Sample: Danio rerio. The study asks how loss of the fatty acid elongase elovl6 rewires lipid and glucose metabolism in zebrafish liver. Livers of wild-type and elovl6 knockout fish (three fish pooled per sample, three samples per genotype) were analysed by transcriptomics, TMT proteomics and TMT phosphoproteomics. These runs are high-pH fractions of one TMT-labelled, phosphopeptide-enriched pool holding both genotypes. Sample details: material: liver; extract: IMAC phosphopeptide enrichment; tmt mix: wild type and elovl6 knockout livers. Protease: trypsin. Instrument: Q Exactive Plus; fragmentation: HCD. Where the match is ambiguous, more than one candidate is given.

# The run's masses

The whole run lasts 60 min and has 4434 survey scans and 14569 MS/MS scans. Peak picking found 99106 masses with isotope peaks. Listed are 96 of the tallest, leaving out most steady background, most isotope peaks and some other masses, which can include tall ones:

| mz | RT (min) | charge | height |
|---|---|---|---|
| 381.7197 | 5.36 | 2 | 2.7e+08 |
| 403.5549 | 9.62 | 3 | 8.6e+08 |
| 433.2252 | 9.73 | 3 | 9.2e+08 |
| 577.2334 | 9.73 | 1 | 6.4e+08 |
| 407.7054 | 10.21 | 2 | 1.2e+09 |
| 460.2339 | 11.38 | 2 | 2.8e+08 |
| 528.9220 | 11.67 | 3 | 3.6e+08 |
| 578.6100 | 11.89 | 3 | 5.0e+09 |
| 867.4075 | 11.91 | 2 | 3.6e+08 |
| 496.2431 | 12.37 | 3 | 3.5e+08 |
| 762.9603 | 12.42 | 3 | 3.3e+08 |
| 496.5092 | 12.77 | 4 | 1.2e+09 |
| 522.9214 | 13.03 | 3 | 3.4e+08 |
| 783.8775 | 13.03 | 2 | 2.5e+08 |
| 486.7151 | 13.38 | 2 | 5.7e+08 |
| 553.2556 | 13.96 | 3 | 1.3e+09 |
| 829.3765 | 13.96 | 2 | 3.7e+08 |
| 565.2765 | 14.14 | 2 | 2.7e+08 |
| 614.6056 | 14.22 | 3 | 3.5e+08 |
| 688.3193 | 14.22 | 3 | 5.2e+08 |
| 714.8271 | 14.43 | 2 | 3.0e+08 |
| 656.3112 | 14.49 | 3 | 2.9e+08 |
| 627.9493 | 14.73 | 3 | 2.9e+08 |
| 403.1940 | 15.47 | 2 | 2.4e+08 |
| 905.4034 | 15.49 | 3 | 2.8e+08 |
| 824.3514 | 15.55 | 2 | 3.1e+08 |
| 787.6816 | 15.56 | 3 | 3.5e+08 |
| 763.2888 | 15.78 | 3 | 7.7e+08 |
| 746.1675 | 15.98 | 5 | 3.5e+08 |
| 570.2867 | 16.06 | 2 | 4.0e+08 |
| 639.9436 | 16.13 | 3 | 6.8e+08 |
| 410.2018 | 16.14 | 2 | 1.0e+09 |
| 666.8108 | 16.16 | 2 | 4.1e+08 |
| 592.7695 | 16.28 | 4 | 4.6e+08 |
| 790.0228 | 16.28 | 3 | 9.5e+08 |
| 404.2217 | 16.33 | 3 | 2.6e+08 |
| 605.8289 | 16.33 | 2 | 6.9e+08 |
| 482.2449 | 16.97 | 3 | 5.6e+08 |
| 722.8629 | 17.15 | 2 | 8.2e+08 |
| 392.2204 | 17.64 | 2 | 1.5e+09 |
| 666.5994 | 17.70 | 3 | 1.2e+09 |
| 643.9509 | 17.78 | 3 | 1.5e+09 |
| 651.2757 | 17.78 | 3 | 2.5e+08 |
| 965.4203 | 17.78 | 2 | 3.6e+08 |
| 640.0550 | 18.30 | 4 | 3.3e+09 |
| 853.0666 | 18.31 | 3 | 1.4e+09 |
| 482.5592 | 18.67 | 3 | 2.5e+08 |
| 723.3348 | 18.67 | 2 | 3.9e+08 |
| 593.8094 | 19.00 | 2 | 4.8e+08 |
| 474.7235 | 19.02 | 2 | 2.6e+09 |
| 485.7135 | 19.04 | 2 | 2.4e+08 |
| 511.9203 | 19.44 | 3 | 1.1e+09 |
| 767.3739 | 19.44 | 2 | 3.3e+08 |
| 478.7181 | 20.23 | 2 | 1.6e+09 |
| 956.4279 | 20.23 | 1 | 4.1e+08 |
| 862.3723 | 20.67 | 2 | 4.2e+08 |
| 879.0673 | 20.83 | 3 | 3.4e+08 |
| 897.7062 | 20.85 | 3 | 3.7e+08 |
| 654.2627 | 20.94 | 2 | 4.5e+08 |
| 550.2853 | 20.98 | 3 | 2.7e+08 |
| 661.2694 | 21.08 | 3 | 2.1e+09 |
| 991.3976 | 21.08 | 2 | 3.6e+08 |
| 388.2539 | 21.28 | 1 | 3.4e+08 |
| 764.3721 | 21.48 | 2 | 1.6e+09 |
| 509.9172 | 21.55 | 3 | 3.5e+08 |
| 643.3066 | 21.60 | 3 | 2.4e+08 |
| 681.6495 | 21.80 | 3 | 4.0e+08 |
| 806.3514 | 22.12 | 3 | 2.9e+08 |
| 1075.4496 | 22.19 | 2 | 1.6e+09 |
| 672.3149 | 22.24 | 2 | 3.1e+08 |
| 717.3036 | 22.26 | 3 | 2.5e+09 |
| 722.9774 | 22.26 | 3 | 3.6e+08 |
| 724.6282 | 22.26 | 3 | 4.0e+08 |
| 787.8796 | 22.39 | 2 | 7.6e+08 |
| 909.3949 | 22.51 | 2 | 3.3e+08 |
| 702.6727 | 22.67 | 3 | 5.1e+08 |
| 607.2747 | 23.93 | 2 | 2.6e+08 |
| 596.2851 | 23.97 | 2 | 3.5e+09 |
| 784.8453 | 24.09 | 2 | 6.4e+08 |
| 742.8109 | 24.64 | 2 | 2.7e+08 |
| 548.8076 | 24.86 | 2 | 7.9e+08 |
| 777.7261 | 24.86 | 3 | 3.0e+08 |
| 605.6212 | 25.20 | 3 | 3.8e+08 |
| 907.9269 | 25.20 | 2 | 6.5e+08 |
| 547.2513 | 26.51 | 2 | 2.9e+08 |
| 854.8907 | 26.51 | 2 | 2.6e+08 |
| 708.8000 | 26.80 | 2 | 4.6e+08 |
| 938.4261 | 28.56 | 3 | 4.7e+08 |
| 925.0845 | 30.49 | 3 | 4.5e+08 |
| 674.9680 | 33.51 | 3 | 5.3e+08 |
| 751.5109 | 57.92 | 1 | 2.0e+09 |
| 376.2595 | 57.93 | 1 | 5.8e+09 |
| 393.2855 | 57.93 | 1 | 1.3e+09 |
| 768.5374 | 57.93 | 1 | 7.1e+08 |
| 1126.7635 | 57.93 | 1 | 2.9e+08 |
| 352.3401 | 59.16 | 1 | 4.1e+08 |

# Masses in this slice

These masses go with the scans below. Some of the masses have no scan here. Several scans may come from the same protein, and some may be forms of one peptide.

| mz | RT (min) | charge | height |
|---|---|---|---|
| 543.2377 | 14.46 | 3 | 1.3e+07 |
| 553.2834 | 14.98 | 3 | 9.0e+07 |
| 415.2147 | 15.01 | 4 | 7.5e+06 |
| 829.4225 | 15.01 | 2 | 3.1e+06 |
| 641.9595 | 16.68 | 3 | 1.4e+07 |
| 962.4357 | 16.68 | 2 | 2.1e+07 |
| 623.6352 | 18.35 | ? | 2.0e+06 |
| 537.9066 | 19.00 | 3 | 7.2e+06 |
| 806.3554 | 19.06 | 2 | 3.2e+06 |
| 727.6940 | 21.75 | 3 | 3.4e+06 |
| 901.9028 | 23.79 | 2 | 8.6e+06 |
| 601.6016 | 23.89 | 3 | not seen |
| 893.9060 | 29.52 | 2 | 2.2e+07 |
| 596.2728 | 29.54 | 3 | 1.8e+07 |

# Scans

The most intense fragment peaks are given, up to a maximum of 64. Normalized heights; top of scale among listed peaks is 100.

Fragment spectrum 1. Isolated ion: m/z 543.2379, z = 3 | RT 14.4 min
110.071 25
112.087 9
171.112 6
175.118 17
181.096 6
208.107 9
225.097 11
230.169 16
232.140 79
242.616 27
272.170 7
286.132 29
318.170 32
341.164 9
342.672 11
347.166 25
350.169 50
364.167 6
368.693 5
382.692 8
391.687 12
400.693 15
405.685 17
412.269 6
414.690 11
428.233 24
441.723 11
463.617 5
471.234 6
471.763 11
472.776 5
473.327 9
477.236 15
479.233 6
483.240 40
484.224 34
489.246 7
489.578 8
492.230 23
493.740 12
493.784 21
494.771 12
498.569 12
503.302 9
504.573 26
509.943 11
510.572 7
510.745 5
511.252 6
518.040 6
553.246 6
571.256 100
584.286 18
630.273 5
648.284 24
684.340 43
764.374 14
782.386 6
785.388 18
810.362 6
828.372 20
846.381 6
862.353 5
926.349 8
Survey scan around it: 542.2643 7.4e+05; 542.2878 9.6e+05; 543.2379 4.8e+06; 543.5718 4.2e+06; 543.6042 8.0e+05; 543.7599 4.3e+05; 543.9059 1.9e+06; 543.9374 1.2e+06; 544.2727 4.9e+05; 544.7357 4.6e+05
Annotation: 110.071 = immonium H | 112.087 = immonium R-NH3 | 175.118 = y1 | 225.097 = internal-SH | 230.169 = whole tag | 232.140 = y2 | 242.616 = y4^2 | 286.132 = y5^2 | 342.672 = y6^2 | 347.166 = y3 | 428.233 = b2-CH4SO | 441.723 = y8^2 | 484.224 = y4 | 492.230 = b2 | 510.572 = precursor-H3PO4^3 | 553.246 = y5-H2O | 571.256 = y5 | 648.284 = b4-H3PO4 | 684.340 = y6 | 785.388 = y7 | 846.381 = b6-H3PO4 | 926.349 = b6-H2O
Best match: (tmt)-M(ox)DSS(ph)PTLSHDGR, likely or (tmt)-M(ox)DS(ph)SPTLSHDGR, unlikely
Same sequence; the site is what is uncertain.
Source protein: non-specific serine/threonine protein kinase (mink1, A0A8M9QDG2)

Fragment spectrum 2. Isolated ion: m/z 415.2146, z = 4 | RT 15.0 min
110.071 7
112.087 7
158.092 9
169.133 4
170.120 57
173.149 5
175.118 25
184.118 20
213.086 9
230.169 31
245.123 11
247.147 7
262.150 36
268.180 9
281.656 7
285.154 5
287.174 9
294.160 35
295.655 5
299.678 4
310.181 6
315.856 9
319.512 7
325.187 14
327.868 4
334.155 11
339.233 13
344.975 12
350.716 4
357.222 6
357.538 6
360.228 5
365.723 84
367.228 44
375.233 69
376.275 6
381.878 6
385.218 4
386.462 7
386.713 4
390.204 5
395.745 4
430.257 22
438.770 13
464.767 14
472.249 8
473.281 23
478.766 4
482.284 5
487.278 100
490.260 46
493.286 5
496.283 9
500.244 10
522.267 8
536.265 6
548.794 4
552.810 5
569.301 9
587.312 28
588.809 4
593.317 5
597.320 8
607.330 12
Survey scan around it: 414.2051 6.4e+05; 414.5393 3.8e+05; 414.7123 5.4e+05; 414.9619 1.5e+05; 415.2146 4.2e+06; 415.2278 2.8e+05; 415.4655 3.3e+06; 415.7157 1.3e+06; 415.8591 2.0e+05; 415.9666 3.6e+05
Annotation: 110.071 = immonium H | 112.087 = immonium R-NH3 | 158.092 = y1-NH3 | 175.118 = y1 | 184.118 = b1^2 | 213.086 = internal-PD | 230.169 = whole tag | 245.123 = y2-NH3 | 262.150 = y2 | 285.154 = y5-H2O^2 | 294.160 = y5^2 | 339.233 = a1 | 357.222 = y3-H2O | 360.228 = b4^2 | 367.228 = b1 | 375.233 = y3 | 395.745 = b5^2 | 430.257 = b6-H3PO4^2 | 472.249 = y4-H2O | 487.278 = b7-H3PO4^2 | 490.260 = y4 | 536.265 = b7^2 | 548.794 = y10-H3PO4^2 | 569.301 = y5-H2O | 587.312 = y5 | 593.317 = b9-H3PO4^2 | 597.320 = y11-H3PO4^2
Best match: (tmt)-HPVRAS(ph)NPDLSR, confident
Source protein: non-specific serine/threonine protein kinase (mink1, A0A8M9QDG2)

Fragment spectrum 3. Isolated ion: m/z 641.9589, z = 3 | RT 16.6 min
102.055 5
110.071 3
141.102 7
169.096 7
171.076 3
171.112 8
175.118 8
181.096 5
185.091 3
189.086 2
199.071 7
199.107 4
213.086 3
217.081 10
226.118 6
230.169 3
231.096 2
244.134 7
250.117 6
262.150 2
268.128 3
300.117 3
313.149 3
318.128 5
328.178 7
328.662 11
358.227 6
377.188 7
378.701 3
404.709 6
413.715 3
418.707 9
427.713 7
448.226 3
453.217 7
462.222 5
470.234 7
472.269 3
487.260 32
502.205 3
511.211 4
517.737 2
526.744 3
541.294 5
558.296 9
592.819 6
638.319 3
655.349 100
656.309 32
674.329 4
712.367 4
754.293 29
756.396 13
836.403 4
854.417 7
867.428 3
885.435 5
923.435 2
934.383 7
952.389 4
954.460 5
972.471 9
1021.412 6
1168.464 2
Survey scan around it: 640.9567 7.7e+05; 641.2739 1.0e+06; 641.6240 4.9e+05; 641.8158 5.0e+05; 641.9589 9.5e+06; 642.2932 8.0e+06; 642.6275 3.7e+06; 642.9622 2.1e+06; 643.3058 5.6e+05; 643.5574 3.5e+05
Annotation: 102.055 = immonium E | 141.102 = internal-PA-CO | 169.096 = internal-PA | 171.076 = internal-TS-H2O | 171.112 = internal-PT-CO | 175.118 = y1 | 181.096 = internal-PT-H2O | 185.091 = internal-DP-CO | 189.086 = internal-TS | 199.071 = internal-SE-H2O | 199.107 = internal-PT | 213.086 = internal-DP | 217.081 = internal-SE | 226.118 = internal-PQ | 230.169 = whole tag | 231.096 = internal-ET | 244.134 = y4^2 | 262.150 = y2 | 300.117 = internal-TSE-H2O | 313.149 = internal-PQS | 318.128 = internal-TSE | 328.178 = y6^2 | 358.227 = b1 | 378.701 = y7^2 | 470.234 = y4-NH3 | 472.269 = b2 | 487.260 = y4 | 541.294 = b3-H3PO4 | 558.296 = y5 | 638.319 = y6-NH3 | 655.349 = y6 | 754.293 = b4 | 756.396 = y7 | 854.417 = b6-H3PO4 | 867.428 = y8-H2O | 885.435 = y8 | 934.383 = b6-H2O | 952.389 = b6 | 954.460 = y9-H2O | 972.471 = y9 | 1021.412 = b7-H2O | 1168.464 = b8
Best match: (tmt)-QNS(ph)DPTSETPAPQSR, confident
Source protein: non-specific serine/threonine protein kinase (mink1, A0A8M9QDG2)

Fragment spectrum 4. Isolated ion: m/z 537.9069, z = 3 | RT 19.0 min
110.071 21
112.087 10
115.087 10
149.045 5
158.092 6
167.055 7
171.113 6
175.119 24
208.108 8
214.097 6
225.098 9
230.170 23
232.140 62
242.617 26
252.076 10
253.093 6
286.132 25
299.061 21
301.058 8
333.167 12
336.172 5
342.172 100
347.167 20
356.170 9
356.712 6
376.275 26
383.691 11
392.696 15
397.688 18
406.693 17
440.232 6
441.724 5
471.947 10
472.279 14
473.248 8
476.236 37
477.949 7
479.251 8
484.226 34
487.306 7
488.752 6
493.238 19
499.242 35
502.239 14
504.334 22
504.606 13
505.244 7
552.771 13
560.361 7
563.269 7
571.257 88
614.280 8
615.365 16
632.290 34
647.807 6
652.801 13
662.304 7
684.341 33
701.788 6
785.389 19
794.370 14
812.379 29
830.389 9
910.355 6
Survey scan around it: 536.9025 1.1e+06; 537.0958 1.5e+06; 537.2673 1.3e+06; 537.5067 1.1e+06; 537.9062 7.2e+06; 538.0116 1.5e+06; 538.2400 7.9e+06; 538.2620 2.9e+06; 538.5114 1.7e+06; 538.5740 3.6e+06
Annotation: 110.071 = immonium H | 112.087 = immonium R-NH3 | 158.092 = y1-NH3 | 175.119 = y1 | 225.098 = internal-SH | 230.170 = whole tag | 232.140 = y2 | 242.617 = y4^2 | 253.093 = internal-HD | 286.132 = y5^2 | 347.167 = y3 | 441.724 = y8^2 | 476.236 = b2 | 484.226 = y4 | 505.244 = precursor-H3PO4^3 | 563.269 = b3 | 571.257 = y5 | 632.290 = b4-H3PO4 | 684.341 = y6 | 785.389 = y7 | 830.389 = b6-H3PO4 | 910.355 = b6-H2O
Best match: (tmt)-MDSS(ph)PTLSHDGR, confident
Source protein: non-specific serine/threonine protein kinase (mink1, A0A8M9QDG2)

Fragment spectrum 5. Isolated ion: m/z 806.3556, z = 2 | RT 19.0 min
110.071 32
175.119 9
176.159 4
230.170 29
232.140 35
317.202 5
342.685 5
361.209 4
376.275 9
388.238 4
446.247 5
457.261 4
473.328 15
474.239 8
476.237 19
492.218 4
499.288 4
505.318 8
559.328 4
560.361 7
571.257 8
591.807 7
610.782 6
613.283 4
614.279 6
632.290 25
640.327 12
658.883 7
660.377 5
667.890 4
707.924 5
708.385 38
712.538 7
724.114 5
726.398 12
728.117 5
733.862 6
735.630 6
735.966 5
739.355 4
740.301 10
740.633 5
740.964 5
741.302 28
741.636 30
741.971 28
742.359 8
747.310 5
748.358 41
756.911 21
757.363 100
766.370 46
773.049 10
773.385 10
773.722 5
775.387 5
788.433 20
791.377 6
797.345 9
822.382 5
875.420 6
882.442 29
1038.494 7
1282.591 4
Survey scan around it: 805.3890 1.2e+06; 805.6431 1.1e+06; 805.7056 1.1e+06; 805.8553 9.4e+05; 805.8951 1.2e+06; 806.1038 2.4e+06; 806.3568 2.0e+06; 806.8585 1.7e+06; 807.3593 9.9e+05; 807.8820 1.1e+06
Same neutral mass as scan 4, in a different charge state and at about the same time. The peaks in common include scan 4's b2, y1, y2 and y5.
Annotation: 110.071 = immonium H | 175.119 = y1 | 230.170 = whole tag | 232.140 = y2 | 361.209 = b1 | 476.237 = b2 | 571.257 = y5 | 632.290 = b4-H3PO4 | 757.363 = precursor-H3PO4^2 | 797.345 = precursor-H2O^2 | 882.442 = y8 | 1038.494 = y10-H3PO4 | 1282.591 = b10-H3PO4
Best match: (tmt)-MDSS(ph)PTLSHDGR, likely or (tmt)-MDS(ph)SPTLSHDGR, unlikely
Same sequence; the site is what is uncertain.
Source protein: non-specific serine/threonine protein kinase (mink1, A0A8M9QDG2)

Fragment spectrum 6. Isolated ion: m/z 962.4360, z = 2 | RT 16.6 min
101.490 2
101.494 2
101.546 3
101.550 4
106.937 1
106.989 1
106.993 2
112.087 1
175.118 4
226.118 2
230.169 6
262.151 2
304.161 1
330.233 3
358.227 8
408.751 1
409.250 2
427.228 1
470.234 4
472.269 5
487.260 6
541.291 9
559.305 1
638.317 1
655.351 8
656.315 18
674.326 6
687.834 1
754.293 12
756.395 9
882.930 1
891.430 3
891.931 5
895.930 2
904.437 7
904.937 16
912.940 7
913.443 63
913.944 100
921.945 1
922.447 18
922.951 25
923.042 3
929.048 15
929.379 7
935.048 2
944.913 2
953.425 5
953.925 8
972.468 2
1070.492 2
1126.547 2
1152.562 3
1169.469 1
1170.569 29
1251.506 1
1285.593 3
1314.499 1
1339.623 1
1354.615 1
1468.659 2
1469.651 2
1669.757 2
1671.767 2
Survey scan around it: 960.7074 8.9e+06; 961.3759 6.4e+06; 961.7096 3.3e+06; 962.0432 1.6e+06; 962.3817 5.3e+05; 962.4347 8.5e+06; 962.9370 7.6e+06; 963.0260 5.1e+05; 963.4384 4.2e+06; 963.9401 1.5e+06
Same neutral mass as scan 3, in a different charge state and at about the same time. The peaks in common include scan 3's b2, b4, y1, y2, y4, y6, y7 and y9.
Annotation: 112.087 = immonium R-NH3 | 175.118 = y1 | 226.118 = internal-PQ | 230.169 = whole tag | 262.151 = y2 | 330.233 = a1 | 358.227 = b1 | 470.234 = y4-NH3 | 472.269 = b2 | 487.260 = y4 | 541.291 = b3-H3PO4 | 638.317 = y6-NH3 | 655.351 = y6 | 656.315 = b4-H3PO4 | 754.293 = b4 | 756.395 = y7 | 913.443 = precursor-H3PO4^2 | 913.944 = precursor-H3PO4^2 13C | 953.425 = precursor-H2O^2 | 953.925 = precursor-NH3^2 | 972.468 = y9 | 1070.492 = b8-H3PO4 | 1152.562 = y11-H2O | 1170.569 = y11 | 1251.506 = b9-H2O | 1285.593 = y12 | 1339.623 = b11-H3PO4 | 1354.615 = y13-H3PO4 | 1468.659 = y14-H3PO4 | 1469.651 = y14-H3PO4 13C
Best match: (tmt)-QNS(ph)DPTSETPAPQSR, confident
Source protein: non-specific serine/threonine protein kinase (mink1, A0A8M9QDG2)

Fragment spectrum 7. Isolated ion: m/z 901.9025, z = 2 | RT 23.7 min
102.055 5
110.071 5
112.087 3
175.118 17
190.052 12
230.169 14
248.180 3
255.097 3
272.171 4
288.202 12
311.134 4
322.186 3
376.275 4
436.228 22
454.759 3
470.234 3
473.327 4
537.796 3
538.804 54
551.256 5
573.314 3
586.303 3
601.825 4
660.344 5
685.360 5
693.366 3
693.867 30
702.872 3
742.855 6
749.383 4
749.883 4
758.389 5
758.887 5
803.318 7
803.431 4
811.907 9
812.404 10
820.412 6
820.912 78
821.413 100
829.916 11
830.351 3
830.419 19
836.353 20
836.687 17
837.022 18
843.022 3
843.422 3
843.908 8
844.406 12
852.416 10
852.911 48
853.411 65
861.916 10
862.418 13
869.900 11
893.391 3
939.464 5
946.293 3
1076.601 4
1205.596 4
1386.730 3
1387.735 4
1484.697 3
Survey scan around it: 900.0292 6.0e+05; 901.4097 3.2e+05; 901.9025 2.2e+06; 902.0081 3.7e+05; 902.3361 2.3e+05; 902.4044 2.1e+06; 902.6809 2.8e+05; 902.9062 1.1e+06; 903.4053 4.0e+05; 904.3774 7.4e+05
Annotation: 102.055 = immonium E | 112.087 = immonium R-NH3 | 175.118 = y1 | 190.052 = b1 | 230.169 = whole tag | 255.097 = b2-CH4SO | 322.186 = y2 | 436.228 = y3 | 538.804 = y7^2 | 551.256 = y4 | 573.314 = y8-H3PO4^2 | 601.825 = y9-H3PO4^2 | 693.867 = y11-H3PO4^2 | 742.855 = y11^2 | 758.389 = y12-H3PO4^2 | 758.887 = y12-H3PO4^2 13C | 852.911 = precursor-H3PO4^2 | 853.411 = precursor-H3PO4^2 13C | 869.900 = precursor-CH4SO^2 | 893.391 = precursor-NH3^2 | 1076.601 = y7 | 1386.730 = y11-H3PO4 | 1387.735 = y11-H3PO4 13C | 1484.697 = y11
Best match: (ac)-M(ox)EPSGS(ph)PAK(tmt)DNFR, confident
Source protein: Importin subunit alpha (kpna6, E7F7U9)

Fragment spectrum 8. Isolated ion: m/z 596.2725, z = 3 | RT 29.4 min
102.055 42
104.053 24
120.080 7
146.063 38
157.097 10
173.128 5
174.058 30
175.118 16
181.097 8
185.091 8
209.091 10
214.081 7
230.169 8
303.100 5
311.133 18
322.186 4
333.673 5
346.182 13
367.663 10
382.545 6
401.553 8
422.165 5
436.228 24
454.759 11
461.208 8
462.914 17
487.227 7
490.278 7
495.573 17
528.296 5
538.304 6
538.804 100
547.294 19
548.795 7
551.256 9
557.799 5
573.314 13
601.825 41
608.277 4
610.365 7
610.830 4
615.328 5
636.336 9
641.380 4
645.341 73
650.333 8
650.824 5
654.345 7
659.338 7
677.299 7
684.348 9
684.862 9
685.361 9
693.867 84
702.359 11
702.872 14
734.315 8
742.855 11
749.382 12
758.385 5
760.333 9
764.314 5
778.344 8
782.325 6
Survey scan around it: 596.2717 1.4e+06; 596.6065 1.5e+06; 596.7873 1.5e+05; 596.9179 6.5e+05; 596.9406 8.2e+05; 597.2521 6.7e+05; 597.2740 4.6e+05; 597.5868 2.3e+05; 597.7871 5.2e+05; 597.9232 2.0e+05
Relative to scan 7, this peptide measures about 15.99 Da lighter. The peaks in common include scan 7's y1, y2, y3, y4, y7^2 and y11^2. Shifted by that mass: that scan's b1 to 174.058.
Annotation: 102.055 = immonium E | 104.053 = immonium M | 120.080 = immonium F | 146.063 = a1 | 157.097 = internal-PS-CO | 174.058 = b1 | 175.118 = y1 | 185.091 = internal-PS | 230.169 = whole tag | 303.100 = b2 | 322.186 = y2 | 436.228 = y3 | 454.759 = y5^2 | 490.278 = y6^2 | 495.573 = y11^3 | 538.804 = y7^2 | 551.256 = y4 | 573.314 = y8-H3PO4^2 | 601.825 = y9-H3PO4^2 | 641.380 = internal-PAK(tmt)D | 645.341 = y10-H3PO4^2 | 693.867 = y11-H3PO4^2 | 742.855 = y11^2 | 758.385 = y12-H3PO4^2
Best match: (ac)-MEPSGS(ph)PAK(tmt)DNFR, confident
Source protein: Importin subunit alpha (kpna6, E7F7U9)

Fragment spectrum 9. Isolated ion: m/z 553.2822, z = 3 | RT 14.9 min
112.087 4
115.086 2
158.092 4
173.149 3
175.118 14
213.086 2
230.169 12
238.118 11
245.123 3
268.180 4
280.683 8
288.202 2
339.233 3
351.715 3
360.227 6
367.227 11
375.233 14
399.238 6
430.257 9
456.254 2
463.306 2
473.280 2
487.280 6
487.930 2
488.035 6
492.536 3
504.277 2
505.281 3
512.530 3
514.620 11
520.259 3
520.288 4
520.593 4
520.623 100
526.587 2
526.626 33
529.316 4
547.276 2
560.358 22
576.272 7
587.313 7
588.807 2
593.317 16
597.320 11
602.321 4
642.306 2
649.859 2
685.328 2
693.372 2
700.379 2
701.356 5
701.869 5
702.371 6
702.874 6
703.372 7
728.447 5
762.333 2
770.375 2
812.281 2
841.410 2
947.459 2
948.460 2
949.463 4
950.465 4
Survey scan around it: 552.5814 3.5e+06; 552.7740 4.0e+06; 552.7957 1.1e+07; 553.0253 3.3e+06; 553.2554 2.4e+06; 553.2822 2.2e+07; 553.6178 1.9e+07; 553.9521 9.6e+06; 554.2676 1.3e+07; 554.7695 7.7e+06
The same neutral mass as scan 2, at another charge and at about the same time. Shared peaks include scan 2's b1, b4^2, y1, y3 and y5.
Annotation: 112.087 = immonium R-NH3 | 158.092 = y1-NH3 | 175.118 = y1 | 213.086 = internal-PD | 230.169 = whole tag | 245.123 = y2-NH3 | 339.233 = a1 | 351.715 = b4-NH3^2 | 360.227 = b4^2 | 367.227 = b1 | 375.233 = y3 | 430.257 = b6-H3PO4^2 | 487.280 = b7-H3PO4^2 | 520.623 = precursor-H3PO4^3 | 547.276 = precursor-H2O^3 | 587.313 = y5 | 593.317 = b9-H3PO4^2 | 597.320 = y11-H3PO4^2 | 642.306 = b9^2 | 649.859 = b10-H3PO4^2 | 693.372 = b11-H3PO4^2 | 701.356 = y6 | 770.375 = y7-H3PO4 | 841.410 = y8-H3PO4
Best match: (tmt)-HPVRAS(ph)NPDLSR, confident
Source protein: non-specific serine/threonine protein kinase (mink1, A0A8M9QDG2)

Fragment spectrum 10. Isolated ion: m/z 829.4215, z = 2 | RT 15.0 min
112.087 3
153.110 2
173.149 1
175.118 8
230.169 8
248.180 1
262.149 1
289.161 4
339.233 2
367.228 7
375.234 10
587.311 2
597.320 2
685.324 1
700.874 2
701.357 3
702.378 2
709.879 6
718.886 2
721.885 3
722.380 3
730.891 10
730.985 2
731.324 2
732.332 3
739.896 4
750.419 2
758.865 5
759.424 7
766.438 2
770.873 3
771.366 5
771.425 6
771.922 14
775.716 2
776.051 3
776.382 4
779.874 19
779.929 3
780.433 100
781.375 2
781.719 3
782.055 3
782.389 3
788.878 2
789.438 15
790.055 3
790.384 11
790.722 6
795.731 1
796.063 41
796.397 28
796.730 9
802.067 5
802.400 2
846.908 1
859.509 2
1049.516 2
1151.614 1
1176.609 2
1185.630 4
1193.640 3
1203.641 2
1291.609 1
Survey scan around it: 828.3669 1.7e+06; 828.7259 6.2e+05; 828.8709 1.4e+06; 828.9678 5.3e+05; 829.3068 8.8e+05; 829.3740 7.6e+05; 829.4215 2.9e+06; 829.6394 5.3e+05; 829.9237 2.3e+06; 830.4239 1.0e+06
Same neutral mass as scan 2, in a different charge state and at about the same time. The peaks in common include scan 2's b1, y1, y2, y3 and y5.
Annotation: 112.087 = immonium R-NH3 | 175.118 = y1 | 230.169 = whole tag | 262.149 = y2 | 339.233 = a1 | 367.228 = b1 | 375.234 = y3 | 587.311 = y5 | 597.320 = y11-H3PO4^2 | 701.357 = y6 | 780.433 = precursor-H3PO4^2 | 859.509 = b6-H3PO4 | 1185.630 = b9-H3PO4 | 1193.640 = y11-H3PO4 | 1291.609 = y11
Best match: (tmt)-HPVRAS(ph)NPDLSR, confident
Source protein: non-specific serine/threonine protein kinase (mink1, A0A8M9QDG2)

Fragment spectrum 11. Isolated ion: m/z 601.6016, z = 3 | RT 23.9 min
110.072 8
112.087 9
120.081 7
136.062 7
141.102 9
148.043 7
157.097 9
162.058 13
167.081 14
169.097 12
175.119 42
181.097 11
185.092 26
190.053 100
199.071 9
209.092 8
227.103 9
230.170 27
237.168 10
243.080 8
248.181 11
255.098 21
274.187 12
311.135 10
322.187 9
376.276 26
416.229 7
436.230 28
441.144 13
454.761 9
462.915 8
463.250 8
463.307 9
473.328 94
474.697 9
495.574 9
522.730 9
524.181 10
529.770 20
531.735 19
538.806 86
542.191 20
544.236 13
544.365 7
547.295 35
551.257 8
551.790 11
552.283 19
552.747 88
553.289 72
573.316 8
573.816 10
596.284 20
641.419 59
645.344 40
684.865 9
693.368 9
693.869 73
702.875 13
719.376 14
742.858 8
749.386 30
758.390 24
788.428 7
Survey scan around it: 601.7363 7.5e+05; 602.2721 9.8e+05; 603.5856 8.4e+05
The same neutral mass as scan 7, at another charge and at about the same time. The peaks in common include that scan's b1, y1, y2, y3, y4, y7^2 and y11^2.
Annotation: 112.087 = immonium R-NH3 | 120.081 = immonium F | 162.058 = a1 | 175.119 = y1 | 190.053 = b1 | 230.170 = whole tag | 255.098 = b2-CH4SO | 322.187 = y2 | 436.230 = y3 | 454.761 = y5^2 | 495.574 = y11^3 | 538.806 = y7^2 | 542.191 = b5-H2O | 551.257 = y4 | 573.316 = y8-H3PO4^2 | 573.816 = y8-H3PO4^2 13C | 645.344 = y10-H3PO4^2 | 693.869 = y11-H3PO4^2 | 742.858 = y11^2 | 758.390 = y12-H3PO4^2
Best match: (ac)-M(ox)EPSGS(ph)PAK(tmt)DNFR, probable or (ac)-M(ox)EPS(ph)GSPAK(tmt)DNFR, unlikely
Same sequence; the site is what is uncertain.
Source protein: Importin subunit alpha (kpna6, E7F7U9)

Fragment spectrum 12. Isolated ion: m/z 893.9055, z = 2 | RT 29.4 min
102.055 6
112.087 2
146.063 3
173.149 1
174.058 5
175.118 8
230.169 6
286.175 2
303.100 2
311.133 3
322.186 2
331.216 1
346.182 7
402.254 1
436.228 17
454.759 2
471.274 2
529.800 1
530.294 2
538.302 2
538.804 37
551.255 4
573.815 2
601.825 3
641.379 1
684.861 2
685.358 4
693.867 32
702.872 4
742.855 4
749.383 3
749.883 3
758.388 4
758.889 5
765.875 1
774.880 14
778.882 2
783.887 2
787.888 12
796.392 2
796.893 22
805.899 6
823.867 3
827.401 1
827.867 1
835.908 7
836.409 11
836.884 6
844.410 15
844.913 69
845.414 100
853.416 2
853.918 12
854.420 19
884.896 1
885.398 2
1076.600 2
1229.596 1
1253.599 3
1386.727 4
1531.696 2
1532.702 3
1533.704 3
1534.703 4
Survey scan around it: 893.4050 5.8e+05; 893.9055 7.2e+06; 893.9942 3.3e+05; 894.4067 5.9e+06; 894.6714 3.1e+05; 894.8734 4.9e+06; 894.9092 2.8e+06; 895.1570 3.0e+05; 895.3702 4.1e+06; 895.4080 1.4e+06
The same neutral mass as scan 8, in a different charge state and at about the same time. Recurring here: that scan's b1, b2, y1, y2, y3, y4, y7^2 and y11^2.
Annotation: 102.055 = immonium E | 112.087 = immonium R-NH3 | 146.063 = a1 | 174.058 = b1 | 175.118 = y1 | 230.169 = whole tag | 303.100 = b2 | 322.186 = y2 | 436.228 = y3 | 529.800 = y7-H2O^2 | 530.294 = y7-NH3^2 | 538.804 = y7^2 | 551.255 = y4 | 601.825 = y9-H3PO4^2 | 641.379 = internal-PAK(tmt)D | 693.867 = y11-H3PO4^2 | 742.855 = y11^2 | 758.388 = y12-H3PO4^2 | 758.889 = y12-H3PO4^2 13C | 844.913 = precursor-H3PO4^2 | 845.414 = precursor-H3PO4^2 13C | 884.896 = precursor-H2O^2 | 885.398 = precursor-H2O^2 13C | 1076.600 = y7 | 1253.599 = b10-H3PO4 | 1386.727 = y11-H3PO4
Best match: (ac)-MEPSGS(ph)PAK(tmt)DNFR, confident
Source protein: Importin subunit alpha (kpna6, E7F7U9)

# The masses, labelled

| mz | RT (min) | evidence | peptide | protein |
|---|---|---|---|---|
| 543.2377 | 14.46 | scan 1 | (tmt)-M(ox)DSS(ph)PTLSHDGR (site uncertain) | mink1 |
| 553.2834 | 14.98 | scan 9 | (tmt)-HPVRAS(ph)NPDLSR | mink1 |
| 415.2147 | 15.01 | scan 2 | (tmt)-HPVRAS(ph)NPDLSR | mink1 |
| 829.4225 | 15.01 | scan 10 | (tmt)-HPVRAS(ph)NPDLSR | mink1 |
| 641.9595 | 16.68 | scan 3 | (tmt)-QNS(ph)DPTSETPAPQSR | mink1 |
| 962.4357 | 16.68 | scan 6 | (tmt)-QNS(ph)DPTSETPAPQSR | mink1 |
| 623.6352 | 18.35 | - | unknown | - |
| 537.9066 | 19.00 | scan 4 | (tmt)-MDSS(ph)PTLSHDGR | mink1 |
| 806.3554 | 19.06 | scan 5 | (tmt)-MDSS(ph)PTLSHDGR (site uncertain) | mink1 |
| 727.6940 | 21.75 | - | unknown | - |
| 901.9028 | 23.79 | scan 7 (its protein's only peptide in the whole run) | (ac)-M(ox)EPSGS(ph)PAK(tmt)DNFR | kpna6 (rests on one peptide) |
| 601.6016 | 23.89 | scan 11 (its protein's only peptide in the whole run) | (ac)-M(ox)EPSGS(ph)PAK(tmt)DNFR (site uncertain) | kpna6 (rests on one peptide) |
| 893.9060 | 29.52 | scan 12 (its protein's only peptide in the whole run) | (ac)-MEPSGS(ph)PAK(tmt)DNFR | kpna6 (rests on one peptide) |
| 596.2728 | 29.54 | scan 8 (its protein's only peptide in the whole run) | (ac)-MEPSGS(ph)PAK(tmt)DNFR | kpna6 (rests on one peptide) |

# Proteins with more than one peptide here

- Scans 1, 2, 3, 4, 5, 6, 9 and 10: 3 peptides of non-specific serine/threonine protein kinase (mink1, A0A8M9QDG2). These scans cover residues 657-671, 713-724 and 757-768 of its 1314 residues.